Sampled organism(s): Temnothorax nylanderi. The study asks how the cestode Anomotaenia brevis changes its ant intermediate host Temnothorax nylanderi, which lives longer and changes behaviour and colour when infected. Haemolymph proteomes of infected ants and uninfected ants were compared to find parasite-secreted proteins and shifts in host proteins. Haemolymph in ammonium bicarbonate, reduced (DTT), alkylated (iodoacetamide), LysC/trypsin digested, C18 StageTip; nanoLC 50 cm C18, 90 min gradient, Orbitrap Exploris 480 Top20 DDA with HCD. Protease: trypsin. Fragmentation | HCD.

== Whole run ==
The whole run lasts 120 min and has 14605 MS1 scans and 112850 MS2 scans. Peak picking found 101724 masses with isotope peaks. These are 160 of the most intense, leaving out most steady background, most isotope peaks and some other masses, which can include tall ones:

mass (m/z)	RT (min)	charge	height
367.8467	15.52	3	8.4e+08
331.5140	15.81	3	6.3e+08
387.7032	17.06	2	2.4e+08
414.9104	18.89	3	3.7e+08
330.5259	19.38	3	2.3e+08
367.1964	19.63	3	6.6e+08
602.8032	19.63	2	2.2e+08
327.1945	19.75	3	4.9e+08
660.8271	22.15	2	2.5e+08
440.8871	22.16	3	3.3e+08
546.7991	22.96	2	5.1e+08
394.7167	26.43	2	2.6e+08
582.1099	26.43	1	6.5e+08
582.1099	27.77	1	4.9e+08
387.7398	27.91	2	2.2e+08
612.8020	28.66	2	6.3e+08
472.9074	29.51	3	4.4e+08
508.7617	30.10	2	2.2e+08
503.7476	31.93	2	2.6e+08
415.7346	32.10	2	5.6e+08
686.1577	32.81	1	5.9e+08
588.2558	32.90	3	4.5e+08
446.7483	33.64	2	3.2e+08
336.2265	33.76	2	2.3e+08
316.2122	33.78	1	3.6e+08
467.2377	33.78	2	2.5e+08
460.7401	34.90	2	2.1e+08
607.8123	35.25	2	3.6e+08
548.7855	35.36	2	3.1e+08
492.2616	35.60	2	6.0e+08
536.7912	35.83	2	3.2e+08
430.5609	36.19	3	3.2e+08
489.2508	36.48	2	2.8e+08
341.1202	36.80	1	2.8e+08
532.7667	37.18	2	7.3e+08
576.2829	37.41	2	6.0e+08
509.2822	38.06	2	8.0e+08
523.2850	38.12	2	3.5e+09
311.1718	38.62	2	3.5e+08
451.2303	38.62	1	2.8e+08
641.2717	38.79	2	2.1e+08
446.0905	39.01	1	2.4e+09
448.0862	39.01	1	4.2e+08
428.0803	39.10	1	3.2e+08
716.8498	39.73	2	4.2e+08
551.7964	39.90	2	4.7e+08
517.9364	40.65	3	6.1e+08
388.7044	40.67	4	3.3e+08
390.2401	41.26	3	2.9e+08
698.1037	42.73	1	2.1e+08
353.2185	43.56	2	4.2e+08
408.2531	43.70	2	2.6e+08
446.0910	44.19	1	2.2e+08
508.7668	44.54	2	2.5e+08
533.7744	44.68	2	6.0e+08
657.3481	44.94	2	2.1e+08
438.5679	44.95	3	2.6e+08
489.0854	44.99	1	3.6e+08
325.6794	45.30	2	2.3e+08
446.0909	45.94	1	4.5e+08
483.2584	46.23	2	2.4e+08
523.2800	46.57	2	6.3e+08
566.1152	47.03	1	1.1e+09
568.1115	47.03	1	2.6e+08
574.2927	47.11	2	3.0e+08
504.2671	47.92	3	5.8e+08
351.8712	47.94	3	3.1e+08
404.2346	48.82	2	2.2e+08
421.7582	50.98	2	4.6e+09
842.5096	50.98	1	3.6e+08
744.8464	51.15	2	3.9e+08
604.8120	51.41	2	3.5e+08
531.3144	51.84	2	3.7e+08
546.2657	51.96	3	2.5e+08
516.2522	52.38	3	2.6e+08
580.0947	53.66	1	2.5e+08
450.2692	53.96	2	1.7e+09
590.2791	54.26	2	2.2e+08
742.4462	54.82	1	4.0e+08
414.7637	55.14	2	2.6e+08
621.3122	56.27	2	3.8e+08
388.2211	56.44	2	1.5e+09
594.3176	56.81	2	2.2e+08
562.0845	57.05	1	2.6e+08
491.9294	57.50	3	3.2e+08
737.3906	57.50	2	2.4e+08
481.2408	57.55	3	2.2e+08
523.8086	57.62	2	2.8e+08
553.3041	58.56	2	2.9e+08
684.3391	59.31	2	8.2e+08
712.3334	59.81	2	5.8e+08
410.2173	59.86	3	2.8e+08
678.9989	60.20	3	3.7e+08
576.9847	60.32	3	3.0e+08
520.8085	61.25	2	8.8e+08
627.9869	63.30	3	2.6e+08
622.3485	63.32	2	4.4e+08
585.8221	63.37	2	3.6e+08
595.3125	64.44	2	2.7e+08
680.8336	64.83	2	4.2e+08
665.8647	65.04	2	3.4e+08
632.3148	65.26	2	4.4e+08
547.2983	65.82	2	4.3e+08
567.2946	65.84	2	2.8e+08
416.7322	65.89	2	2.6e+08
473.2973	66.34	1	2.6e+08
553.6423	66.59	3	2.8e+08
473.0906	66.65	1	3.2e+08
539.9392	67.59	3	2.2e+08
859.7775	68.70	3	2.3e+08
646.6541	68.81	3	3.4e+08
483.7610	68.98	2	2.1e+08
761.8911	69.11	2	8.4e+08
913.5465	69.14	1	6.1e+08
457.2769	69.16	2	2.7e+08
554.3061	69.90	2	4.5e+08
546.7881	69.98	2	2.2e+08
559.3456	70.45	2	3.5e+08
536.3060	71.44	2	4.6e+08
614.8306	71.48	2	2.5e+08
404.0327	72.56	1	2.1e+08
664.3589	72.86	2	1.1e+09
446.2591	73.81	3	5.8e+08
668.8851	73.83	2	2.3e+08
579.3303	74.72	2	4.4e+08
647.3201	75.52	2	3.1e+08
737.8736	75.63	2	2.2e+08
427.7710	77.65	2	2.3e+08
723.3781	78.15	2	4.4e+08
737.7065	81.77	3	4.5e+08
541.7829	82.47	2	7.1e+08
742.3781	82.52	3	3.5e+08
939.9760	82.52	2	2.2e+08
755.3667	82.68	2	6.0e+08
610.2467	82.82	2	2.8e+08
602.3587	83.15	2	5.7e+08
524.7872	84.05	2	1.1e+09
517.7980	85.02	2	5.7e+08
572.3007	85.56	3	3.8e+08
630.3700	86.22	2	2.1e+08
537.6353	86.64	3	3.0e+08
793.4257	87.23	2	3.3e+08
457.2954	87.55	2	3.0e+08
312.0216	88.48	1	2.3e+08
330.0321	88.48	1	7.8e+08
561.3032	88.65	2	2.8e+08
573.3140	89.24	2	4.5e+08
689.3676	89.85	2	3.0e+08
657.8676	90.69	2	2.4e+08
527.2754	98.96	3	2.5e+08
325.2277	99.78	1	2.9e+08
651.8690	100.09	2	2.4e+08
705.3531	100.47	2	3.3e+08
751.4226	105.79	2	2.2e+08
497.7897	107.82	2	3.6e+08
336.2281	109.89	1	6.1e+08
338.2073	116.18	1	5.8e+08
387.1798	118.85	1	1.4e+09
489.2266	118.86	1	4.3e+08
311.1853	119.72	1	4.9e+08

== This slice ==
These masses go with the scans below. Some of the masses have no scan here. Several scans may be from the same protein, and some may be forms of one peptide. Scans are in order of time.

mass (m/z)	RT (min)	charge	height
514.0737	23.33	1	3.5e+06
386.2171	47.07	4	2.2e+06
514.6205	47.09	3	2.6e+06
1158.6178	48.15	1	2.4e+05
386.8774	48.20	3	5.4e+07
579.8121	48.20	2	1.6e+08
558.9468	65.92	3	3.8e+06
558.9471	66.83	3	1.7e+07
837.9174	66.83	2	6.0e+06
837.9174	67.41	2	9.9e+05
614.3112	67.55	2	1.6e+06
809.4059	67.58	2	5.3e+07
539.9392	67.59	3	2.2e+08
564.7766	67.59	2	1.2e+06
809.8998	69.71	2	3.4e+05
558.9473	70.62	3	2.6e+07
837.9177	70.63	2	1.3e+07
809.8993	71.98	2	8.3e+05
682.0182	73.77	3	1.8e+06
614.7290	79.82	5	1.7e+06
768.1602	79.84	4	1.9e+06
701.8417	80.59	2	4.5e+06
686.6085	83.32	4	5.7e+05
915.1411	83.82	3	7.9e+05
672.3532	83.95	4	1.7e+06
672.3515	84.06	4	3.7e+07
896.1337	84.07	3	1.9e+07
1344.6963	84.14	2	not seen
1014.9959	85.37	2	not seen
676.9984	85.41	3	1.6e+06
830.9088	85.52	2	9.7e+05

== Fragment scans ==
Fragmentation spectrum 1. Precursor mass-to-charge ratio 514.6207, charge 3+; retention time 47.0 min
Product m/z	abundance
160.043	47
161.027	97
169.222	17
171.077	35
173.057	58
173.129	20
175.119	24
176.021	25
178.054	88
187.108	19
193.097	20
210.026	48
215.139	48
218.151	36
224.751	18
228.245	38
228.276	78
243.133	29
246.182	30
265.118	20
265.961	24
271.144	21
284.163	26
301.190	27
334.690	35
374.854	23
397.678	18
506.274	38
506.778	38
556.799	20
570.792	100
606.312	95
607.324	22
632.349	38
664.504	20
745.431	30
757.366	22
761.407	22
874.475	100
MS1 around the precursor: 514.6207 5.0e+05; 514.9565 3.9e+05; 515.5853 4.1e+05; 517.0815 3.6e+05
ID: INRFTLEHEAIAK 99%
From: Apolipophorins (DBV15_00558, A0A4S2KSG0, Temnothorax longispinosus)
Identified fragments: b9^2 (570.792), b7 (874.475), b10^2 (606.312), b8^2 isotope (506.778), b5 (632.349), b8^2 (506.274), y2 (218.151), y6^2 (334.690), b6 (745.431)

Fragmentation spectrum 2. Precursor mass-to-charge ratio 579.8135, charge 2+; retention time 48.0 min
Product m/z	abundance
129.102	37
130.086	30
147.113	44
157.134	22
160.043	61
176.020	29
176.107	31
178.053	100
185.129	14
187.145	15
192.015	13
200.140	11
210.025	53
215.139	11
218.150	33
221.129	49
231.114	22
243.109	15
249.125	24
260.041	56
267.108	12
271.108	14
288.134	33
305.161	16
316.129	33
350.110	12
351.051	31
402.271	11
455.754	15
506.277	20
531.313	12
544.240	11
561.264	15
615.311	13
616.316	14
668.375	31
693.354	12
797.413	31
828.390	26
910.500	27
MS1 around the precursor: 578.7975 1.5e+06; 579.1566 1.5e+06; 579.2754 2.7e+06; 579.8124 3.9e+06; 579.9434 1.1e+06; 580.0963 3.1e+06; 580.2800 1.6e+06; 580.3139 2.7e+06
ID: FTLEHEAIAK 99%
From: Apolipophorins (DBV15_00558, A0A4S2KSG0, Temnothorax longispinosus)
Identified fragments: a2 (221.129), y1 (147.113), y1-18 (129.102), y2 (218.150), y6 (668.375), y7 (797.413), y1-17 (130.086), y8 (910.500), b7 (828.390), b2 (249.125), b2-18 (231.114), y9^2 (506.277), y8^2 (455.754), y5 (531.313), y2-18 (200.140), y4 (402.271)

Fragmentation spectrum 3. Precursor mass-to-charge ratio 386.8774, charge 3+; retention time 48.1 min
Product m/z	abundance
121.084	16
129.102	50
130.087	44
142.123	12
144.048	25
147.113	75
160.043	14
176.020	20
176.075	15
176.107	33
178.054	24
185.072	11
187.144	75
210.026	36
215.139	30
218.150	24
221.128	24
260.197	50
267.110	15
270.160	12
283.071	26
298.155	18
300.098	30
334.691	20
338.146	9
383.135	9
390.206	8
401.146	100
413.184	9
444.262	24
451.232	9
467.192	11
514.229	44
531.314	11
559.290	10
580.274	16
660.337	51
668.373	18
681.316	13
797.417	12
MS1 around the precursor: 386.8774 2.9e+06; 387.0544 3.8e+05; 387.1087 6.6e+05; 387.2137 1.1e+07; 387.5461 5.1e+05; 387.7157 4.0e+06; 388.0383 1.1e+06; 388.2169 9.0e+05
Same neutral mass as scan 2, at another charge and at about the same time. The peaks in common include that scan's y1, y2, y5, y6 and y7.
ID: FTLEHEAIAK 99%
From: Apolipophorins (DBV15_00558, A0A4S2KSG0, Temnothorax longispinosus)
Identified fragments: y1 (147.113), y1-18 (129.102), y1-17 (130.087), y2 (218.150), a2 (221.128), y6^2 (334.691), y6 (668.373), y7 (797.417), y5 (531.314), internal-EHEA (467.192), internal-HEA (338.146), internal-HEAI (451.232), y7-18^2 (390.206)

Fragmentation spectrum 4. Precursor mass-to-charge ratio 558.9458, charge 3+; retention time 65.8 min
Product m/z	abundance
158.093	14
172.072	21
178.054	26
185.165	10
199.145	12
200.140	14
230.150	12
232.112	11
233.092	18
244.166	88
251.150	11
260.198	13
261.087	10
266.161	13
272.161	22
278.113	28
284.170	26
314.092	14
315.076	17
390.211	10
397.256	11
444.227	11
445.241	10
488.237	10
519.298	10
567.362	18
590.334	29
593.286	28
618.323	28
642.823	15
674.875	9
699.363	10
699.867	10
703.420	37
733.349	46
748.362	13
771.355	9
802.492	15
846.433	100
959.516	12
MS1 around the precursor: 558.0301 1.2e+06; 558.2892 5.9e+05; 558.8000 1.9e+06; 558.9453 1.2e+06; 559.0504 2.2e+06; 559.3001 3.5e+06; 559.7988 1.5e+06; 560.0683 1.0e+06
ID: YNLVFVH(cam)GPDQNSK 30%; YNLVFVHGPD(cam)QNSK 5%; another sequence or form 65%
The peaks do not settle the modification site.
From: Apolipophorins (DBV15_00558, A0A4S2KSG0, Temnothorax longispinosus), if the peptide is right
Identified fragments for the first candidate: y10^2 (593.286), b2 (278.113), y11^2 (642.823), y12^2 isotope (699.867), y12^2 (699.363), b2-17 (261.087)

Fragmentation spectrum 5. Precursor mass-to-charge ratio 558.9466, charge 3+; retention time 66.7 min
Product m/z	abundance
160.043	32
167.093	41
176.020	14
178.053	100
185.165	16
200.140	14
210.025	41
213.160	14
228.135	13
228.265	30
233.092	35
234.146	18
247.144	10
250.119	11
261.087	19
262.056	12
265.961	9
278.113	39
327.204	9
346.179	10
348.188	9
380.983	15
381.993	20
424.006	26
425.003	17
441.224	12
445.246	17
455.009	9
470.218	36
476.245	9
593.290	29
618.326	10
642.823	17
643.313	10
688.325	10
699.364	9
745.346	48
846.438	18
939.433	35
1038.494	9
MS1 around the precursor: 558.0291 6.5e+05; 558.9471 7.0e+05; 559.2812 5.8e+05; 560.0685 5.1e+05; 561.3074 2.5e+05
ID: YNLVFVH(cam)GPDQNSK 75%; another sequence or form 25%
From: Apolipophorins (DBV15_00558, A0A4S2KSG0, Temnothorax longispinosus), if the peptide is right
Identified fragments: y7 (745.346), b2 (278.113), y8^2 (470.218), y8 (939.433), y10^2 (593.290), b2-17 (261.087), y2 (234.146), y11^2 (642.823), internal-FVH(cam) (441.224), a2 (250.119), y6 (688.325), y4 (476.245), y3 (348.188), y9 (1038.494), internal-NLV (327.204), y12^2 (699.364)

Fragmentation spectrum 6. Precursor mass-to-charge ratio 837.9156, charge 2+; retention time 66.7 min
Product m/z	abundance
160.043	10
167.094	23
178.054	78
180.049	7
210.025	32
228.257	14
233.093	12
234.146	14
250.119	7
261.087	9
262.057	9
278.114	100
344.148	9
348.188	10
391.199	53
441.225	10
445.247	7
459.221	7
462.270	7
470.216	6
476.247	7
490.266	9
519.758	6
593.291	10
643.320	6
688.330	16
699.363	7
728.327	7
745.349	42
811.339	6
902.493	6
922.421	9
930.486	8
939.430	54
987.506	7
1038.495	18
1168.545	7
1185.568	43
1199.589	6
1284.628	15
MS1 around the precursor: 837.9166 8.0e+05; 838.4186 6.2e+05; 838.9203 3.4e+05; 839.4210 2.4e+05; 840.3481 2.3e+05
ID: YNLVFVH(cam)GPDQNSK 90%
From: Apolipophorins (DBV15_00558, A0A4S2KSG0, Temnothorax longispinosus)
Identified fragments: b2 (278.114), y8 (939.430), b3 (391.199), y10 (1185.568), y7 (745.349), y9 (1038.495), y6 (688.330), y11 (1284.628), y2 (234.146), y3 (348.188), internal-FVH(cam) (441.225), y10^2 (593.291), b4 (490.266), b2-17 (261.087), b7 (930.486), y10-17 (1168.545), y4-17 (459.221), y12^2 (699.363), y4 (476.247), y7-17 (728.327), a4 (462.270), b8 (987.506), a2 (250.119), a7 (902.493), y8^2 (470.216), b10 (1199.589), y9^2 (519.758)

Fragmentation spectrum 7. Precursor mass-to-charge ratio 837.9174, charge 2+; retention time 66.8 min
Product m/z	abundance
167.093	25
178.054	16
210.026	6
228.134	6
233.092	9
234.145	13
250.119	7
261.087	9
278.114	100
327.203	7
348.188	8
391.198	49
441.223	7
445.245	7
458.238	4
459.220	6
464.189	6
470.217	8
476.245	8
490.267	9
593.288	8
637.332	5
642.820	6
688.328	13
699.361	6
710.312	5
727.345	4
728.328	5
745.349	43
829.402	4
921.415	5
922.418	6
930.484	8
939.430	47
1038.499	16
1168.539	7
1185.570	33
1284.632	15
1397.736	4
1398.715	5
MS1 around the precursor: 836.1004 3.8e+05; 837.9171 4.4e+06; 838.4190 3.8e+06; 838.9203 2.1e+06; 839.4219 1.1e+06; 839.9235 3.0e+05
Same precursor as scan 6 and at about the same time. The peaks in common include that scan's y7, y8, y8^2, y9, y10, y10^2, y11 and y12^2.
ID: YNLVFVH(cam)GPDQNSK 90%
From: Apolipophorins (DBV15_00558, A0A4S2KSG0, Temnothorax longispinosus)
Identified fragments: b2 (278.114), b3 (391.198), y8 (939.430), y7 (745.349), y10 (1185.570), y9 (1038.499), y11 (1284.632), y6 (688.328), y2 (234.145), b4 (490.267), b2-17 (261.087), y10^2 (593.288), y4 (476.245), y3 (348.188), b7 (930.484), y8^2 (470.217), internal-NLV (327.203), internal-FVH(cam) (441.223), a2 (250.119), y10-17 (1168.539), internal-H(cam)GPD (464.189), y4-17 (459.220), y12^2 (699.361), internal-NL (228.134), y11^2 (642.820), y8-18 isotope (922.418), y8-18 (921.415), b5 (637.332), y7-17 (728.328), prec-17^2 (829.402), y7-18 (727.345), y4-18 (458.238)

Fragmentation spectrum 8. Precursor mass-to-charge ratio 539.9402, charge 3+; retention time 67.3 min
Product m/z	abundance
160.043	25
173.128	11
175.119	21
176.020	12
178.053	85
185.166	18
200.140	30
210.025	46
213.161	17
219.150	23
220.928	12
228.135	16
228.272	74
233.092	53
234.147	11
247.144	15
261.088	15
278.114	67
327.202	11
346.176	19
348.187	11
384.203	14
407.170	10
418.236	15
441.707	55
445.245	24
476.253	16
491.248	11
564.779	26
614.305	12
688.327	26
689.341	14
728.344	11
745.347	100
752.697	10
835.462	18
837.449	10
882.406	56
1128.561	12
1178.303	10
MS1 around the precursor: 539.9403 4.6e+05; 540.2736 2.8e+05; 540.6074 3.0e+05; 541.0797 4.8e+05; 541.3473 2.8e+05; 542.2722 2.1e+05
Against scan 6, the neutral mass is about 57.02 Da lighter. Shared peaks include that scan's b2, y2, y3, y4, y6 and y7. Moved by the same mass, divided by the ion's charge: that scan's y8 to 882.406, y8^2 to 441.707, y9^2 to 491.248, y10 to 1128.561, y10^2 to 564.779.
ID: YNLVFVHGPDQNSK 99%
From: Apolipophorins (DBV15_00558, A0A4S2KSG0, Temnothorax longispinosus)
Identified fragments: y7 (745.347), b2 (278.114), y8 (882.406), y8^2 (441.707), internal-NL-28 (200.140), y10^2 (564.779), y6 (688.327), internal-VF-28 (219.150), internal-LV-28 (185.166), internal-LV (213.161), internal-NL (228.135), y4 (476.253), b2-17 (261.088), internal-VF (247.144), internal-FVH (384.203), y10 (1128.561), y11^2 (614.305), y3 (348.187), y9^2 (491.248), internal-NLV (327.202), y2 (234.147), internal-HGPD (407.170)

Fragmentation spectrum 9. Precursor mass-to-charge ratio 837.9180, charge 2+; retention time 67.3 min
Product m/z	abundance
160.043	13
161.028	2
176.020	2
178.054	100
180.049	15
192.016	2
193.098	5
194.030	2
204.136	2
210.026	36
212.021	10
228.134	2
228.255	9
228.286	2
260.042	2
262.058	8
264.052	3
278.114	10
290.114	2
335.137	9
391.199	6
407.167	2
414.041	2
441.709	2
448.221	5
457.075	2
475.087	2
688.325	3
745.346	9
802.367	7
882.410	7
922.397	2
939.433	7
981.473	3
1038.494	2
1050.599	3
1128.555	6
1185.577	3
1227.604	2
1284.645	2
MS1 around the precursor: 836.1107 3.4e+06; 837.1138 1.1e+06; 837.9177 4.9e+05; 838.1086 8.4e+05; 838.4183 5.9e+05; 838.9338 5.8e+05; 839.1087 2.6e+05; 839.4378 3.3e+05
Compared with scan 8, this peptide measures about 57.02 Da heavier. Recurring here: scan 8's y6, y7, y8, y8^2 and y10. Moved by the same mass: that scan's b2 to 335.137.
ID: (cam)-YNLVFVHGPDQNSK 65%; another sequence or form 35%
From: Apolipophorins (DBV15_00558, A0A4S2KSG0, Temnothorax longispinosus), if the peptide is right
Identified fragments: y7 (745.346), b2 (335.137), y8 (882.410), y10 (1128.555), a1 (193.098), b3 (448.221), y6 (688.325), y9 (981.473), y11 (1227.604), y8^2 (441.709)

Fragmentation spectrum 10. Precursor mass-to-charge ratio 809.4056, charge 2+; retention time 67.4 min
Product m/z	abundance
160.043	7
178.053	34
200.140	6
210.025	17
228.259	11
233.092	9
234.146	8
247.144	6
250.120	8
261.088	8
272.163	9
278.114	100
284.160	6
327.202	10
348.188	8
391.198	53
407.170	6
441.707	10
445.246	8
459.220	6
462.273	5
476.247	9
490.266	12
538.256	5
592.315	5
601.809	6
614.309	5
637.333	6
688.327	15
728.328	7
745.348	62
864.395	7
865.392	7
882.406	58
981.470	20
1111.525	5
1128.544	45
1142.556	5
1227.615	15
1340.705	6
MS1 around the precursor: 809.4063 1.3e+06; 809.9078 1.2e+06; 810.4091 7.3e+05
Same neutral mass as scan 8, at another charge and at about the same time. Recurring here: that scan's y3, y4, y6, y7, y8, y8^2, y10 and y11^2.
ID: YNLVFVHGPDQNSK 99%
From: Apolipophorins (DBV15_00558, A0A4S2KSG0, Temnothorax longispinosus)
Identified fragments: b2 (278.114), y7 (745.348), y8 (882.406), b3 (391.198), y10 (1128.544), y9 (981.470), y11 (1227.615), y6 (688.327), b4 (490.266), internal-NLV (327.202), y8^2 (441.707), y4 (476.247), y2 (234.146), b2-17 (261.088), a2 (250.120), y3 (348.188), y8-18 isotope (865.392), y7-17 (728.328), y8-18 (864.395), b5 (637.333), y4-17 (459.220), y12 (1340.705), internal-HGPD (407.170), internal-VF (247.144), y10-17 (1111.525), y11^2 (614.309), b10 (1142.556), a4 (462.273)

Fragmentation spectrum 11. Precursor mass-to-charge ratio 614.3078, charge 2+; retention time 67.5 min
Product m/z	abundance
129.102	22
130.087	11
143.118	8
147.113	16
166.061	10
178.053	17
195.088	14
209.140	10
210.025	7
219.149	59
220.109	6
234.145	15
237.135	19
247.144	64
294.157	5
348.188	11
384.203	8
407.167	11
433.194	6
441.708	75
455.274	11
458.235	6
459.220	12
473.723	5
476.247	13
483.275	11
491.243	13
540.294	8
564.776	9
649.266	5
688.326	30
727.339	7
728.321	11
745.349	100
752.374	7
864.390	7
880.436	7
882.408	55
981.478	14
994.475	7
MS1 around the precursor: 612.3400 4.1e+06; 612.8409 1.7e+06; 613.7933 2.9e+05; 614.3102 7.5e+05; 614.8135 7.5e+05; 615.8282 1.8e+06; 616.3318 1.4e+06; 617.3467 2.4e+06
Compared with scan 10, this peptide measures about 390.20 Da lighter. The two peak together, so the shorter may have broken off the longer in the ion source. The peaks in common include that scan's y2, y3, y4, y6, y7, y8, y8^2 and y9. Moved by the same mass: scan 10's b5 to 247.144 (b2 here), b10 to 752.374 (b7 here).
ID: VFVHGPDQNSK 99%
From: Apolipophorins (DBV15_00558, A0A4S2KSG0, Temnothorax longispinosus)
Identified fragments: y7 (745.349), y8^2 (441.708), b2 (247.144), a2 (219.149), y8 (882.408), y6 (688.326), y1-18 (129.102), internal-VH (237.135), y1 (147.113), y2 (234.145), internal-HG (195.088), y9 (981.478), y9^2 (491.243), y4 (476.247), y4-17 (459.220), b4 (483.275), y3 (348.188), a4 (455.274), internal-HGPD (407.167), y7-17 (728.321), y1-17 (130.087), internal-VH-28 (209.140), y10^2 (564.776), b5 (540.294), internal-FVH (384.203), b8 (880.436), b7 (752.374), y7-18 (727.339), y8-18 (864.390), b9 (994.475), y8-17^2 (433.194), y4-18 (458.235), internal-VHG (294.157)

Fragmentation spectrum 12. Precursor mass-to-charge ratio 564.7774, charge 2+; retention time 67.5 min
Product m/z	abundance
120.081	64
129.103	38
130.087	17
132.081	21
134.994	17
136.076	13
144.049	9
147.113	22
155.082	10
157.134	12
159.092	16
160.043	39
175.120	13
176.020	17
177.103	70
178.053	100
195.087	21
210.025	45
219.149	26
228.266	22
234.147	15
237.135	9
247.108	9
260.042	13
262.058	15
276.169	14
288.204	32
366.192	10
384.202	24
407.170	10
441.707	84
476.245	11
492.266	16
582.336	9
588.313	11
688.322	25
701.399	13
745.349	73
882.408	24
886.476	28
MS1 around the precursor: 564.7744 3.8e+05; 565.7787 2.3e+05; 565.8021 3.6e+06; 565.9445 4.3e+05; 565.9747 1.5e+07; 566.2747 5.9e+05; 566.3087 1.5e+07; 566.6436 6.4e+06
Relative to scan 11, the neutral mass is about 99.06 Da lighter. The peaks in common include that scan's y1, y2, y4, y6, y7, y8 and y8^2.
ID: FVHGPDQNSK 99%
From: Apolipophorins (DBV15_00558, A0A4S2KSG0, Temnothorax longispinosus)
Identified fragments: y8^2 (441.707), y7 (745.349), imm(F) (120.081), y1-18 (129.103), a2 (219.149), y6 (688.322), y8 (882.408), b3 (384.202), y1 (147.113), y1-17 (130.087), y2 (234.147), y4 (476.245), internal-HGPD (407.170), b3-18 (366.192)

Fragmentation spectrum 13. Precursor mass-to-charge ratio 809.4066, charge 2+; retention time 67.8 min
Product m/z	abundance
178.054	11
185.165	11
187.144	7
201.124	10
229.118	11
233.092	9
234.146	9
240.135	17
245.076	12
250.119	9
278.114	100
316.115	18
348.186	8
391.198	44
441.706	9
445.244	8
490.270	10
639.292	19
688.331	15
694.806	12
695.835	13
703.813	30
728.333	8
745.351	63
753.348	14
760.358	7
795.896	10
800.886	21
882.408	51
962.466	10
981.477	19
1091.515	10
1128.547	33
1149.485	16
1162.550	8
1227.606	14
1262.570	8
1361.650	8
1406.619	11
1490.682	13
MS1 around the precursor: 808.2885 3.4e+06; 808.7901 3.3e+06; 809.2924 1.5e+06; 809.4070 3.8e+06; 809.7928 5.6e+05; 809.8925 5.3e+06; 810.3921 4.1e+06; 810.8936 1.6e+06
The same neutral mass as scan 8, at another charge and at about the same time. The peaks in common include that scan's b2, y2, y3, y6, y7, y8, y8^2 and y10.
ID: YNLVFVHGPDQNSK 99%
From: Apolipophorins (DBV15_00558, A0A4S2KSG0, Temnothorax longispinosus)
Identified fragments: b2 (278.114), y7 (745.351), y8 (882.408), b3 (391.198), y10 (1128.547), prec-17^2 (800.886), y9 (981.477), y6 (688.331), y11 (1227.606), b4 (490.270), y2 (234.146), a2 (250.119), y8^2 (441.706), y3 (348.186)

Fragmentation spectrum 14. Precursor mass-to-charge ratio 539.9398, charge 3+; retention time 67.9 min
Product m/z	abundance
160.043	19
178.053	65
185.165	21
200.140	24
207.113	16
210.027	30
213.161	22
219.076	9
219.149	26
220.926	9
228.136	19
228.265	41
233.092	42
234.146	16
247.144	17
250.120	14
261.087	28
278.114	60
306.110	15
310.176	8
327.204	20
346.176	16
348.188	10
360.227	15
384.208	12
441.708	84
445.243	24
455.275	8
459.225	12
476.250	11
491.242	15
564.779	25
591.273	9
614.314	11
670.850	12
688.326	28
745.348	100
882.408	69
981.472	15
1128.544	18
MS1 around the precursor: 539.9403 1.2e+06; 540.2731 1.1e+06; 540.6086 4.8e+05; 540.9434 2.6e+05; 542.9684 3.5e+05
The same neutral mass as scan 10, in a different charge state and at about the same time. Recurring here: scan 10's y4, y6, y7, y8, y8^2, y9, y10 and y11^2.
ID: YNLVFVHGPDQNSK 99%
From: Apolipophorins (DBV15_00558, A0A4S2KSG0, Temnothorax longispinosus)
Identified fragments: y7 (745.348), y8^2 (441.708), y8 (882.408), b2 (278.114), y6 (688.326), b2-17 (261.087), internal-VF-28 (219.149), y10^2 (564.779), internal-NL-28 (200.140), internal-LV (213.161), internal-LV-28 (185.165), internal-NLV (327.204), internal-NL (228.136), y10 (1128.544), internal-VF (247.144), y2 (234.146), y9 (981.472), internal-LVF (360.227), y9^2 (491.242), a2 (250.120), y12^2 (670.850), y4-17 (459.225), y11^2 (614.314), y4 (476.250), y3 (348.188), y5 (591.273)

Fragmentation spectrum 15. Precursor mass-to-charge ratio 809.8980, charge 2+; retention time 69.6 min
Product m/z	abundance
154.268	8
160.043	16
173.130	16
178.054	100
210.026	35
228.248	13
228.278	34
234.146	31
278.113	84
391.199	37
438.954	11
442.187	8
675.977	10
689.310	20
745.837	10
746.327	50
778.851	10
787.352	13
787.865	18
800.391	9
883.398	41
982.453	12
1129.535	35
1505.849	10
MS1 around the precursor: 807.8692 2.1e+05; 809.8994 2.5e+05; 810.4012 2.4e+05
Compared with scan 8, the neutral mass is about 0.98 Da heavier. The peaks in common include that scan's b2 and y2. Moved by the same mass: scan 8's y6 to 689.310, y7 to 746.327, y8 to 883.398, y10 to 1129.535.
ID: YNLVFVHGPDQN(deam)SK 70%; YNLVFVHGPDQ(deam)NSK 25%
The peaks do not settle the modification site.
From: Apolipophorins (DBV15_00558, A0A4S2KSG0, Temnothorax longispinosus)
Identified fragments for the first candidate: b2 (278.113), y7 (746.327), y8 (883.398), b3 (391.199), y10 (1129.535), y2 (234.146), y6 (689.310), y9 (982.453)

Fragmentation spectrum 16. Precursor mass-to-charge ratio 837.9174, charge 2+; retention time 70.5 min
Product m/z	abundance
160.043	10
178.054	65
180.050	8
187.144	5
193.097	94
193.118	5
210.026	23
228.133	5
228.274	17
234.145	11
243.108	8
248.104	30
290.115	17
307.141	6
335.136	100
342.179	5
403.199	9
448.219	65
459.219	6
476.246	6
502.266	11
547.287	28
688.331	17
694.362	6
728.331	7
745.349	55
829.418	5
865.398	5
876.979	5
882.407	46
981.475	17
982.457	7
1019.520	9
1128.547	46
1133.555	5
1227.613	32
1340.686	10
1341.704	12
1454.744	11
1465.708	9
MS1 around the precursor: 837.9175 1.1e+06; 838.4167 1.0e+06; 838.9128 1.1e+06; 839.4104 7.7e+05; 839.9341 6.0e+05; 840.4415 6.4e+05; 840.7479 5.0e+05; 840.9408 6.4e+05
The same precursor as scan 7, but 4 min later. A modification may sit on another residue here, which would move the fragments between the two sites. Recurring here: that scan's y2, y4, y6 and y7.
ID: (cam)-YNLVFVHGPDQNSK 85%; another sequence or form 15%
From: Apolipophorins (DBV15_00558, A0A4S2KSG0, Temnothorax longispinosus)
Identified fragments: b2 (335.136), a1 (193.097), b3 (448.219), y7 (745.349), y10 (1128.547), y8 (882.407), y11 (1227.613), b4 (547.287), y6 (688.331), y9 (981.475), y2 (234.145), y13 (1454.744), y12 (1340.686), internal-QN (243.108), b5 (694.362), y4 (476.246), y4-17 (459.219), a2 (307.141), internal-NL (228.133)

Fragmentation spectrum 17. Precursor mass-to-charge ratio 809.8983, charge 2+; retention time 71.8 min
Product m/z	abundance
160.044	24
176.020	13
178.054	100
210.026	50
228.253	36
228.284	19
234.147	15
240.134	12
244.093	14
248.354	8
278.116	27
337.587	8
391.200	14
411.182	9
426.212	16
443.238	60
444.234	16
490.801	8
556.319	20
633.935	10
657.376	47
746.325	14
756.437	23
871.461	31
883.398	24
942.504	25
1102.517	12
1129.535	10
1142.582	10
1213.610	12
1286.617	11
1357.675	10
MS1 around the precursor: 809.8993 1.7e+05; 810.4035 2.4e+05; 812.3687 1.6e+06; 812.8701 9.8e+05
Compared with scan 8, this peptide measures about 0.98 Da heavier. Shared peaks include that scan's b2 and y2. Shifted by that mass: that scan's y8 to 883.398, y10 to 1129.535.
ID: YNLVFVHGPDQN(deam)SK 70%; YNLVFVHGPDQ(deam)NSK 25%
The peaks do not settle the modification site.
From: Apolipophorins (DBV15_00558, A0A4S2KSG0, Temnothorax longispinosus)
Identified fragments for the first candidate: b2 (278.116), y8 (883.398), y2 (234.147), b3 (391.200), y10 (1129.535), b10 (1142.582)

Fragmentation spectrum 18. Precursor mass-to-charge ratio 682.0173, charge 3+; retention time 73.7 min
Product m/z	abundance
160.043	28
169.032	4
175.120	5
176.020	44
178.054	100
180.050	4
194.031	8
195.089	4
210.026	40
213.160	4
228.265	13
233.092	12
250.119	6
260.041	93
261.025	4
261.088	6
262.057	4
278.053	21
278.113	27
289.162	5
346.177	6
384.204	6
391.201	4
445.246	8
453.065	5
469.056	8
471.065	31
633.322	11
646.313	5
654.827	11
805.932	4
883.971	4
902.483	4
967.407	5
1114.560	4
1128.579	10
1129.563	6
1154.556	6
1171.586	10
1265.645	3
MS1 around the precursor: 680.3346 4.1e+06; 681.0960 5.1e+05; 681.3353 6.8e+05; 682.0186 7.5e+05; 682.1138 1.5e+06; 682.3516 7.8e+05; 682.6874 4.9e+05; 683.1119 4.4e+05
Compared with scan 7, the neutral mass is about 369.21 Da heavier. Shared peaks include that scan's b2 and b3. Moved by the same mass, divided by the ion's charge: that scan's y7 to 1114.560 (y9 here), y8^2 to 654.827 (y11^2 here), y12^2 to 883.971 (y15^2 here).
ID: YNLVFVHGPDQNSK(carb)INR 80%; another sequence or form 20%
From: Apolipophorins (DBV15_00558, A0A4S2KSG0, Temnothorax longispinosus), if the peptide is right
Identified fragments: b2 (278.113), y11^2 (654.827), y10 (1171.586), y10-17 (1154.556), b2-17 (261.088), a2 (250.119), y11-17^2 (646.313), y2 (289.162), y1 (175.120), b3 (391.201), y15^2 (883.971), y9 (1114.560), y7 (902.483)

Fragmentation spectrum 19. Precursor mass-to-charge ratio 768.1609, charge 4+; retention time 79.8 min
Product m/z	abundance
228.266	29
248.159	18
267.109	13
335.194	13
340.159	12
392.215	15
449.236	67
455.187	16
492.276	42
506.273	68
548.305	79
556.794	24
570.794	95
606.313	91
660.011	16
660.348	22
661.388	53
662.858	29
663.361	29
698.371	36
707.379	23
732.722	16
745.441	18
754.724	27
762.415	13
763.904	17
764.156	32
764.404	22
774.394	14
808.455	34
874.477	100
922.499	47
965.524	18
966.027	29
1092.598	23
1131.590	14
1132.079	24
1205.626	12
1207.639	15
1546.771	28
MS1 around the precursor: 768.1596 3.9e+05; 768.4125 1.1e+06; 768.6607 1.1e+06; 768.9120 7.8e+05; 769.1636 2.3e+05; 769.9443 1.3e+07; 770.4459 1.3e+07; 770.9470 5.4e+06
Relative to scan 1, this peptide measures about 1527.77 Da heavier. Recurring here: scan 1's b6, b7, b8^2, b9^2 and b10^2.
ID: INRFTLEHEAIAKPNQDGLNFIVGGSTK 99%
From: Apolipophorins (DBV15_00558, A0A4S2KSG0, Temnothorax longispinosus)
Identified fragments: b7 (874.477), b9^2 (570.794), b10^2 (606.313), y6 (548.305), b8^2 (506.273), y5 (449.236), y7 (661.388), y9 (922.499), b12^2 (698.371), y8 (808.455), prec-17^4 isotope (764.156), b11^2 isotope (663.361), b11^2 (662.858), y19^2 isotope (966.027), y15 (1546.771), b20^3 (754.724), y11 (1092.598), b17^3 isotope (660.348), prec-17^4 2nd isotope (764.404), y2 (248.159), b6 (745.441), y19^2 (965.524), prec-17^4 (763.904), b17^3 (660.011), internal-PNQD (455.187), y21^3 (732.722), y4 (392.215), y12 (1207.639), b20^2 (1131.590), internal-EH (267.109), y3 (335.194), b13^2 (762.415), internal-PNQ (340.159)

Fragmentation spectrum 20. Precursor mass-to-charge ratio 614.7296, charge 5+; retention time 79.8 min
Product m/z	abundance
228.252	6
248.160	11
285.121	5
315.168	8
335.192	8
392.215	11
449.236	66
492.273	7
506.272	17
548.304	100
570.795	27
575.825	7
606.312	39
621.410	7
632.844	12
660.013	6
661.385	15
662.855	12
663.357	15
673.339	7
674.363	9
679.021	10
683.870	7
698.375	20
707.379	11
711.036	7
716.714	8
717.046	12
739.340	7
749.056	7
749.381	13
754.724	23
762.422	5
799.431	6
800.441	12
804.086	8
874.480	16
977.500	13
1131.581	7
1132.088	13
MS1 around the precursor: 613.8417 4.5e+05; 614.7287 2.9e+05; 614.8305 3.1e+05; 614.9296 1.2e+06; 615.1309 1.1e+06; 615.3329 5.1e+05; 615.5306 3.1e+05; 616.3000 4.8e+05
The same neutral mass as scan 19, at another charge and at about the same time. Shared peaks include scan 19's b20^2, b20^3, y2, y3, y4, y5, y6 and y7.
ID: INRFTLEHEAIAKPNQDGLNFIVGGSTK 99%
From: Apolipophorins (DBV15_00558, A0A4S2KSG0, Temnothorax longispinosus)
Identified fragments: y6 (548.304), y5 (449.236), b10^2 (606.312), b9^2 (570.795), b20^3 (754.724), b12^2 (698.375), b8^2 (506.272), b7 (874.480), y7 (661.385), b11^2 isotope (663.357), b20^2 isotope (1132.088), b11^2 (662.855), b19^3 isotope (717.046), y2 (248.160), y4 (392.215), b18^3 (679.021), b19^3 (716.714), y3 (335.192), b20^2 (1131.581), b17^3 (660.013), b13^2 (762.422)

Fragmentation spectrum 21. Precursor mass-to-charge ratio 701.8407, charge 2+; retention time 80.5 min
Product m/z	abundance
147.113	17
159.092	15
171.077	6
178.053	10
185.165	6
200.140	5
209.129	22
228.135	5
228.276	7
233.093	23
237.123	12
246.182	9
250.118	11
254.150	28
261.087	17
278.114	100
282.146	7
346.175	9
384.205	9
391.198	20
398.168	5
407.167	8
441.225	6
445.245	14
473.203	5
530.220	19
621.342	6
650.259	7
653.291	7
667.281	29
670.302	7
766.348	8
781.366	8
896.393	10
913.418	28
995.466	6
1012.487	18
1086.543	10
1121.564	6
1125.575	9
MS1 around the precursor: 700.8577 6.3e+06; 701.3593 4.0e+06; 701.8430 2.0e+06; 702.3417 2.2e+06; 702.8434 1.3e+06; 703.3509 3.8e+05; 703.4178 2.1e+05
Relative to scan 10, the neutral mass is about 215.13 Da lighter. The peaks in common include that scan's b2 and b3. Moved by the same mass: scan 10's y6 to 473.203 (y4 here), y7 to 530.220 (y5 here), y8 to 667.281 (y6 here), y9 to 766.348 (y7 here), y10 to 913.418 (y8 here).
ID: YNLVFVHGPDQN 99%
From: Apolipophorins (DBV15_00558, A0A4S2KSG0, Temnothorax longispinosus)
Identified fragments: b2 (278.114), y6 (667.281), y8 (913.418), b3 (391.198), y5 (530.220), y9 (1012.487), b2-17 (261.087), a2 (250.118), y8-17 (896.393), y10 (1125.575), internal-FVH (384.205), internal-HGPD (407.167), y7 (766.348), y6-17 (650.259), y9-17 (995.466), internal-FVHG (441.225), internal-GPDQ (398.168), y4 (473.203), internal-NL (228.135), internal-NL-28 (200.140)

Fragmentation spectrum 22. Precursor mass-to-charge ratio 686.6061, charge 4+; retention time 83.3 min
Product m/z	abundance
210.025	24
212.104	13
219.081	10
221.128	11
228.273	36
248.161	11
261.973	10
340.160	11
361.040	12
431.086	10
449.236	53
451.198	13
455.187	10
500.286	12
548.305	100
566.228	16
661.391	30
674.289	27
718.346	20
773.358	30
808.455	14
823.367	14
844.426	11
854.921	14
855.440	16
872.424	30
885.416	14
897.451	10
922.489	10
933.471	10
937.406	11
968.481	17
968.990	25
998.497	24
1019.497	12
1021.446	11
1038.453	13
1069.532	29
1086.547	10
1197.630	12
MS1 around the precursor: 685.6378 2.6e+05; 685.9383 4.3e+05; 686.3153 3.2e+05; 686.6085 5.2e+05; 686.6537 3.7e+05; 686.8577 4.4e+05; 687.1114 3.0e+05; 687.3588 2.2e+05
ID: FTLEH(cam)EAIAKPNQDGLNFIVGGSTK 20%; (cam)-FTLEHEAIAKPNQDGLNFIVGGSTK 10%; another sequence or form 70%
The peaks do not settle the modification site.
From: Apolipophorins (DBV15_00558, A0A4S2KSG0, Temnothorax longispinosus), if the peptide is right
Identified fragments for the first candidate: y6 (548.305), y5 (449.236), y7 (661.391), b9 (1069.532), b17^2 isotope (968.990), b8 (998.497), b17^2 (968.481), b7 (885.416), b15^2 (854.921), y8 (808.455), internal-PN (212.104), b10 (1197.630), y2 (248.161), internal-PNQ (340.160), a2 (221.128), internal-PNQD (455.187)

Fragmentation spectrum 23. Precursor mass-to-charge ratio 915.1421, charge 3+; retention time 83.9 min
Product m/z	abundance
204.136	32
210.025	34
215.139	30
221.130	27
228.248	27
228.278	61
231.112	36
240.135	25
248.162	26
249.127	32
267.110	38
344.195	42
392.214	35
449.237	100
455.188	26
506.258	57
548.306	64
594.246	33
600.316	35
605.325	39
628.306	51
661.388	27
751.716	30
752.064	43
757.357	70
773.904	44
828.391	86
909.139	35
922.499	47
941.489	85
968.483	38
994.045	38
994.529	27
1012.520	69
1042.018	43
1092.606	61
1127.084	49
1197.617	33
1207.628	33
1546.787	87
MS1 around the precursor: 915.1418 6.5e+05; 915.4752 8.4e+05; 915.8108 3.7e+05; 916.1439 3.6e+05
Compared with scan 20, the neutral mass is about 326.21 Da lighter. Recurring here: scan 20's y2, y4, y5, y6 and y7. Moved by the same mass, divided by the ion's charge: scan 20's b20^2 to 968.483 (b17^2 here).
ID: FTLEHEAIAK(cam)PNQDGLNFIVGGSTK 90%
From: Apolipophorins (DBV15_00558, A0A4S2KSG0, Temnothorax longispinosus)
Identified fragments: y5 (449.237), y15 (1546.787), b7 (828.391), b8 (941.489), b6 (757.357), b9 (1012.520), y6 (548.306), y11 (1092.606), b5 (628.306), y21^2 (1127.084), y9 (922.499), y15^2 (773.904), b18^2 (1042.018), b3-18 (344.195), y19^2 (994.045), internal-EH (267.110), b17^2 (968.483), b2-18 (231.112), prec-18^3 (909.139), a5 (600.316), y4 (392.214), b10 (1197.617), y12 (1207.628), b2 (249.127), internal-TL (215.139), a2 (221.130), y7 (661.388), internal-PNQD (455.188), y2 (248.162)

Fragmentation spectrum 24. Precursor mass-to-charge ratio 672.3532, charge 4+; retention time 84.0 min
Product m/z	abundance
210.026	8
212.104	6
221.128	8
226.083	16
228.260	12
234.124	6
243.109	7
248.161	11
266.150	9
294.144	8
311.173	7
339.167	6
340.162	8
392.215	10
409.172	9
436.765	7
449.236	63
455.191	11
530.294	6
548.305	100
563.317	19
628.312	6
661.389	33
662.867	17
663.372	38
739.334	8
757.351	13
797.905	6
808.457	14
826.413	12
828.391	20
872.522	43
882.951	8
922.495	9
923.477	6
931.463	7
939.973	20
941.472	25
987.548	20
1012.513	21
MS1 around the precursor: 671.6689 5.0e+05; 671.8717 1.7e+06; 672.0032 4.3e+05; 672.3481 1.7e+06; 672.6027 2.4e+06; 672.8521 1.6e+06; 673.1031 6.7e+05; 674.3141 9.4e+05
Compared with scan 23, the neutral mass is about 57.02 Da lighter. Recurring here: scan 23's b8, b9, y2, y4, y5, y6, y7 and y9. Moved by the same mass, divided by the ion's charge: scan 23's b17^2 to 939.973.
ID: FTLEHEAIAKPNQDGLNFIVGGSTK 99%
From: Apolipophorins (DBV15_00558, A0A4S2KSG0, Temnothorax longispinosus)
Identified fragments: y6 (548.305), y5 (449.236), y7 (661.389), b8 (941.472), b9 (1012.513), b7 (828.391), b17^2 (939.973), y8 (808.457), b6 (757.351), b15^2 (826.413), y2 (248.161), internal-PNQD (455.191), y4 (392.215), y9 (922.495), b6-18 (739.334), internal-PNQ (340.162), b16^2 (882.951), a2 (221.128), b17-17^2 (931.463), internal-NQ (243.109), internal-PN (212.104), y6-18 (530.294), b5 (628.312), b14^2 (797.905)

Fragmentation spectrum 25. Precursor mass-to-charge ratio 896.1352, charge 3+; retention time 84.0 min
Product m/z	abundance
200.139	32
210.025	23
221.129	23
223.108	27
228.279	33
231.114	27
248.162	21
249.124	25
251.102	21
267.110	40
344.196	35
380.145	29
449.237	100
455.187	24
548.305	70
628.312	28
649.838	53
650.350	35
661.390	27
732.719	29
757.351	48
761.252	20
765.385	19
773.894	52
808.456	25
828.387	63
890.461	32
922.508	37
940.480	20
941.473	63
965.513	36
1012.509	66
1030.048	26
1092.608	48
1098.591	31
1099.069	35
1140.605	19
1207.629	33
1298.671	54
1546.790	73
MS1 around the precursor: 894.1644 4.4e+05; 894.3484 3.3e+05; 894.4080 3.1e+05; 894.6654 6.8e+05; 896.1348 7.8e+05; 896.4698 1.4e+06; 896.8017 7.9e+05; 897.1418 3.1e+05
Same neutral mass as scan 24, in a different charge state and at about the same time. The peaks in common include that scan's b8, b9, y2, y5, y6, y7, y8 and y9.
ID: FTLEHEAIAKPNQDGLNFIVGGSTK 99%
From: Apolipophorins (DBV15_00558, A0A4S2KSG0, Temnothorax longispinosus)
Identified fragments: y5 (449.237), y15 (1546.790), y6 (548.305), b9 (1012.509), b8 (941.473), b7 (828.387), y15^2 (773.894), y11 (1092.608), b6 (757.351), internal-EH (267.110), y9 (922.508), y19^2 (965.513), b3-18 (344.196), y12 (1207.629), prec-17^3 (890.461), internal-AK (200.139), y21^2 (1098.591), b5 (628.312), y7 (661.390), b2-18 (231.114), y20^2 (1030.048), b2 (249.124), y8 (808.456), internal-PNQD (455.187), a2 (221.129), y2 (248.162), b10 (1140.605), y15-17^2 (765.385)

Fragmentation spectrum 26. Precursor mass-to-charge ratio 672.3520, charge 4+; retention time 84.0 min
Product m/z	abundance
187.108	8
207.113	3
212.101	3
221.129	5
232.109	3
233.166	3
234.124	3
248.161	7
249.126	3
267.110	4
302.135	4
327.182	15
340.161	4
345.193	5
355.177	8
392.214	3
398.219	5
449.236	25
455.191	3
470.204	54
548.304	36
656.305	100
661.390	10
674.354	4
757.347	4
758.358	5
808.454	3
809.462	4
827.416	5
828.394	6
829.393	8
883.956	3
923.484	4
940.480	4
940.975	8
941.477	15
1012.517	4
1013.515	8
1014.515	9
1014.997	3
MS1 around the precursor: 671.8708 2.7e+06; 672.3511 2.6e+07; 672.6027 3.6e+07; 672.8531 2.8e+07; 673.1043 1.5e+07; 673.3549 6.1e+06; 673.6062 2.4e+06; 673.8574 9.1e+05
Same precursor as scan 24 and at about the same time. The peaks in common include that scan's b8, b9, y2, y4, y5, y6, y7 and y8.
ID: FTLEHEAIAKPNQDGLNFIVGGSTK 90%
From: Apolipophorins (DBV15_00558, A0A4S2KSG0, Temnothorax longispinosus)
Identified fragments: y6 (548.304), y5 (449.236), b8 (941.477), y7 (661.390), b18^2 (1013.515), y2 (248.161), b7 (828.394), a2 (221.129), b9 (1012.517), internal-PNQ (340.161), b6 (757.347), y4 (392.214), internal-PNQD (455.191), y8 (808.454), b2 (249.126)

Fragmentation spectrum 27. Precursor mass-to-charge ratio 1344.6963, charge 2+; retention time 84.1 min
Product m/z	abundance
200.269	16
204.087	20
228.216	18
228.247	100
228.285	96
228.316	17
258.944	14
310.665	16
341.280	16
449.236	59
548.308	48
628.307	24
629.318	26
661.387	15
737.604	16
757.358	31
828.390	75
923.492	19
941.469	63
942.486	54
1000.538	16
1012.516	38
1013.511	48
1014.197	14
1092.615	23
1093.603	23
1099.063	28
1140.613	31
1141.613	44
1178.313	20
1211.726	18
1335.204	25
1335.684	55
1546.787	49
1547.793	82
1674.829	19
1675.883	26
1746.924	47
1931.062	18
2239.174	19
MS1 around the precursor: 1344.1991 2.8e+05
ID: FTLEHEAIAKPN(deam)QDGLNFIVGGSTK at M+1 50%; FTLEHEAIAKPNQDGLN(deam)FIVGGSTK at M+1 30%; FTLEHEAIAKPNQDGLNFIVGGSTK at M+2 5%; another sequence or form 15%
The extra dalton could be deamidation or an isotope peak.
From: Apolipophorins (DBV15_00558, A0A4S2KSG0, Temnothorax longispinosus)
Identified fragments for the first candidate: y15 (1547.793), b7 (828.390), b8 (941.469), y5 (449.236), y13 (1335.684), b9 isotope (1013.511), y6 (548.308), y17 (1746.924), b10 isotope (1141.613), b9 (1012.516), b6 (757.358), b10 (1140.613), y21^2 (1099.063), y16 (1675.883), prec-18^2 (1335.204), b5 (628.307), y11 (1092.615), b20 (2239.174), y19 (1931.062), y7 (661.387)

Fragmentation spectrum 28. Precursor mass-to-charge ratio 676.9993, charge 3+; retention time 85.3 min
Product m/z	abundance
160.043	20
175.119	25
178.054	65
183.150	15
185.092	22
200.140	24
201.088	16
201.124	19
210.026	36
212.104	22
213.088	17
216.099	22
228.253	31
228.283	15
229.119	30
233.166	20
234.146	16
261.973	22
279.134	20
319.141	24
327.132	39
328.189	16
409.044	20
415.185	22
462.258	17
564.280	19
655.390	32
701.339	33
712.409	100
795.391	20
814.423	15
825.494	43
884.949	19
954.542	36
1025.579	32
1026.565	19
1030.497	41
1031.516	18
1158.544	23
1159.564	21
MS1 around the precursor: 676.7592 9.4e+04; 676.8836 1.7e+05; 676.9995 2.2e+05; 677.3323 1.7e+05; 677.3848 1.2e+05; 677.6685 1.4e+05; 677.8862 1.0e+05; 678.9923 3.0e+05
ID: DPNIGFNIQSEIHREPY 99%
From: Apolipophorins (DBV15_00558, A0A4S2KSG0, Temnothorax longispinosus)
Identified fragments: y8 (1030.497), b3 (327.132), y5 (701.339), internal-GFN (319.141), a2 (185.092), y13^2 (795.391), y2 (279.134), y4 (564.280), b2 (213.088), y6 (814.423)

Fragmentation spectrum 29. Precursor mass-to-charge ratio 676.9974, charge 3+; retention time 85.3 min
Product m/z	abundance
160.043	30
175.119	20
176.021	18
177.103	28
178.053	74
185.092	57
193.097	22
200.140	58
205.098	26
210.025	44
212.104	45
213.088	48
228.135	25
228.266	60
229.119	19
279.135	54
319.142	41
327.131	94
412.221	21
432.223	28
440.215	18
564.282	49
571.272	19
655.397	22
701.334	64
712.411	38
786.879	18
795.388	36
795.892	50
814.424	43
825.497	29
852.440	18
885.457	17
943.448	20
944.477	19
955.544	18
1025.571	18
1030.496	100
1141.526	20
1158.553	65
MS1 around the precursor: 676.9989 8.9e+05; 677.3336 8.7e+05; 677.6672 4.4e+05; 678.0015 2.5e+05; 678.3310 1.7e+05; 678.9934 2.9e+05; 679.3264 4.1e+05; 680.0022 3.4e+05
The same precursor as scan 28 and at about the same time. The peaks in common include scan 28's b2, b3, y2, y4, y5, y6, y8 and y13^2.
ID: DPNIGFNIQSEIHREPY 99%
From: Apolipophorins (DBV15_00558, A0A4S2KSG0, Temnothorax longispinosus)
Identified fragments: y8 (1030.496), b3 (327.131), y9 (1158.553), y5 (701.334), internal-NI-28 (200.140), a2 (185.092), y2 (279.135), y13^2 isotope (795.892), y4 (564.282), b2 (213.088), internal-PN (212.104), y6 (814.424), internal-GFN (319.142), y13^2 (795.388), internal-GF-28 (177.103), internal-NIGF (432.223), internal-GF (205.098), internal-NI (228.135), a4 (412.221), y9-17 (1141.526), y9-17^2 (571.272), y13-17^2 (786.879), b4 (440.215)

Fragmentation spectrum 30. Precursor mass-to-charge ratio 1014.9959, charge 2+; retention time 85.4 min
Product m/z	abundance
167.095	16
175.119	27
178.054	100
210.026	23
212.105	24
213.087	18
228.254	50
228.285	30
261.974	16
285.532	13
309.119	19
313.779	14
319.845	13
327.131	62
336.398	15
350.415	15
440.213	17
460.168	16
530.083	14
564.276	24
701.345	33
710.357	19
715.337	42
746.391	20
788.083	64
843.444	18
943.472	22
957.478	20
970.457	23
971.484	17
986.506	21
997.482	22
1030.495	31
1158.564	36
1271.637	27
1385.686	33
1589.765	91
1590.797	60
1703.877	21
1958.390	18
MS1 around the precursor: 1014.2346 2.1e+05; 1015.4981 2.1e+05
The same neutral mass as scan 28, at another charge and at about the same time. The peaks in common include that scan's b2, b3, y4, y5 and y8.
ID: DPNIGFNIQSEIHREPY 99%
From: Apolipophorins (DBV15_00558, A0A4S2KSG0, Temnothorax longispinosus)
Identified fragments: y13 (1589.765), b3 (327.131), y9 (1158.564), y11 (1385.686), y5 (701.345), y8 (1030.495), y10 (1271.637), y4 (564.276), y7 (943.472), y16^2 (957.478), b3-18 (309.119), b2 (213.087), b4 (440.213)

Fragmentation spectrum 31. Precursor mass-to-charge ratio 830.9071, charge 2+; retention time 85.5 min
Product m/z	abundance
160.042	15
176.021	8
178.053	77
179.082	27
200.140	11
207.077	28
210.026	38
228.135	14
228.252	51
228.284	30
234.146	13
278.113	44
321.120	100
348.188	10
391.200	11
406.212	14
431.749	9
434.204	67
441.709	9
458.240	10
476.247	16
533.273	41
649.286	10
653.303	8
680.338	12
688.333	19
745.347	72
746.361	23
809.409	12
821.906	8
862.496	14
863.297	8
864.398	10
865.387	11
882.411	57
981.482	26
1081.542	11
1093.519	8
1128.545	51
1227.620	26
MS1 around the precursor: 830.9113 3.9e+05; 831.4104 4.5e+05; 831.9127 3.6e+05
Against scan 6, this peptide measures about 14.02 Da lighter. The peaks in common include scan 6's y2, y3, y4, y6 and y7.
ID: (carb)-YNLVFVHGPDQNSK 90%
From: Apolipophorins (DBV15_00558, A0A4S2KSG0, Temnothorax longispinosus)
Identified fragments: b2 (321.120), y7 (745.347), b3 (434.204), y8 (882.411), y10 (1128.545), b4 (533.273), b1 (207.077), a1 (179.082), y9 (981.482), y11 (1227.620), y6 (688.333), y4 (476.247), internal-NL (228.135), a3 (406.212), y2 (234.146), b5 (680.338), internal-NL-28 (200.140), y8-17 (865.387), y8-18 (864.398), y3 (348.188), y4-18 (458.240), y8^2 (441.709), prec-18^2 (821.906)

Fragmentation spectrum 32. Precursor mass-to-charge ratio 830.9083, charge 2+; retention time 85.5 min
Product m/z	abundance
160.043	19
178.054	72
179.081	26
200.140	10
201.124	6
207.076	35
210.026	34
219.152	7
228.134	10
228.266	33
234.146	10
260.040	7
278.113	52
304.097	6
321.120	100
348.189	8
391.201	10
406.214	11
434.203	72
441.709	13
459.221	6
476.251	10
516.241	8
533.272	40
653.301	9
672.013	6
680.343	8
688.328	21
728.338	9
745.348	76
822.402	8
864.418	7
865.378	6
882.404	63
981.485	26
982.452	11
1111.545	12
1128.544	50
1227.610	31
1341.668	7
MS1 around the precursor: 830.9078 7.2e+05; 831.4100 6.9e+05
The same precursor as scan 31 and at about the same time. The peaks in common include scan 31's y4, y6, y7, y8, y8^2, y9, y10 and y11.
ID: (carb)-YNLVFVHGPDQNSK 90%
From: Apolipophorins (DBV15_00558, A0A4S2KSG0, Temnothorax longispinosus)
Identified fragments: b2 (321.120), y7 (745.348), b3 (434.203), y8 (882.404), y10 (1128.544), b4 (533.272), b1 (207.076), y11 (1227.610), a1 (179.081), y9 (981.485), y6 (688.328), y8^2 (441.709), a3 (406.214), internal-NL-28 (200.140), internal-NL (228.134), y2 (234.146), y4 (476.251), b5 (680.343), b4-17 (516.241), y3 (348.189), prec-17^2 (822.402), y8-17 (865.378), b2-17 (304.097), y4-17 (459.221)

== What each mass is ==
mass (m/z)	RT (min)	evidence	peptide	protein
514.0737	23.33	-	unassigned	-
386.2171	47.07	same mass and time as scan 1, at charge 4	INRFTLEHEAIAK	Apolipophorins (A0A4S2KSG0)
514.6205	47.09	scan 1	INRFTLEHEAIAK	Apolipophorins (A0A4S2KSG0)
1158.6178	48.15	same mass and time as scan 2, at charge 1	FTLEHEAIAK	Apolipophorins (A0A4S2KSG0)
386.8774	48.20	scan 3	FTLEHEAIAK	Apolipophorins (A0A4S2KSG0)
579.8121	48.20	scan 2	FTLEHEAIAK	Apolipophorins (A0A4S2KSG0)
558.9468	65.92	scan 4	YNLVFVH(cam)GPDQNSK (only a guess)	Apolipophorins (A0A4S2KSG0), if the peptide is right
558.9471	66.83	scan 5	YNLVFVH(cam)GPDQNSK (uncertain)	Apolipophorins (A0A4S2KSG0), if the peptide is right
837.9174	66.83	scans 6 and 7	YNLVFVH(cam)GPDQNSK	Apolipophorins (A0A4S2KSG0)
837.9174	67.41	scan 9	(cam)-YNLVFVHGPDQNSK (uncertain)	Apolipophorins (A0A4S2KSG0), if the peptide is right
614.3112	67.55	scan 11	VFVHGPDQNSK	Apolipophorins (A0A4S2KSG0)
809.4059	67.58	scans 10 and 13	YNLVFVHGPDQNSK	Apolipophorins (A0A4S2KSG0)
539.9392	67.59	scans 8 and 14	YNLVFVHGPDQNSK	Apolipophorins (A0A4S2KSG0)
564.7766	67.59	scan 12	FVHGPDQNSK	Apolipophorins (A0A4S2KSG0)
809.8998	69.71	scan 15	YNLVFVHGPDQN(deam)SK (site uncertain)	Apolipophorins (A0A4S2KSG0)
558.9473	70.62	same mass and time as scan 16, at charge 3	(cam)-YNLVFVHGPDQNSK	Apolipophorins (A0A4S2KSG0)
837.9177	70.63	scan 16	(cam)-YNLVFVHGPDQNSK	Apolipophorins (A0A4S2KSG0)
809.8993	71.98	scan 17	YNLVFVHGPDQN(deam)SK (site uncertain)	Apolipophorins (A0A4S2KSG0)
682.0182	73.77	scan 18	YNLVFVHGPDQNSK(carb)INR (uncertain)	Apolipophorins (A0A4S2KSG0), if the peptide is right
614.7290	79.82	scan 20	INRFTLEHEAIAKPNQDGLNFIVGGSTK	Apolipophorins (A0A4S2KSG0)
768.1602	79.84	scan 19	INRFTLEHEAIAKPNQDGLNFIVGGSTK	Apolipophorins (A0A4S2KSG0)
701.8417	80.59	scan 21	YNLVFVHGPDQN	Apolipophorins (A0A4S2KSG0)
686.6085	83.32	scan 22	FTLEH(cam)EAIAKPNQDGLNFIVGGSTK (only a guess)	Apolipophorins (A0A4S2KSG0), if the peptide is right
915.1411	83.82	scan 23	FTLEHEAIAK(cam)PNQDGLNFIVGGSTK	Apolipophorins (A0A4S2KSG0)
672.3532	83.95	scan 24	FTLEHEAIAKPNQDGLNFIVGGSTK	Apolipophorins (A0A4S2KSG0)
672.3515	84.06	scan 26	FTLEHEAIAKPNQDGLNFIVGGSTK	Apolipophorins (A0A4S2KSG0)
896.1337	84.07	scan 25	FTLEHEAIAKPNQDGLNFIVGGSTK	Apolipophorins (A0A4S2KSG0)
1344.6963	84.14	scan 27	FTLEHEAIAKPN(deam)QDGLNFIVGGSTK at M+1 (uncertain)	Apolipophorins (A0A4S2KSG0)
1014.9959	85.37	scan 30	DPNIGFNIQSEIHREPY	Apolipophorins (A0A4S2KSG0)
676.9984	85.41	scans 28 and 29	DPNIGFNIQSEIHREPY	Apolipophorins (A0A4S2KSG0)
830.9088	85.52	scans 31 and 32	(carb)-YNLVFVHGPDQNSK	Apolipophorins (A0A4S2KSG0)

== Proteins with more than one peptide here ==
- Scans 1, 2, 3, 6, 7, 8, 10, 11, 12, 13, 14, 15, 16, 17, 19, 20, 21, 23, 24, 25, 26, 27, 28, 29, 30, 31 and 32: 9 peptides of Apolipophorins (DBV15_00558, A0A4S2KSG0, Temnothorax longispinosus). These scans cover residues 1251-1267 and 1271-1312 of its 3437 residues. Scans 4, 5, 9, 18 and 22 may belong here too.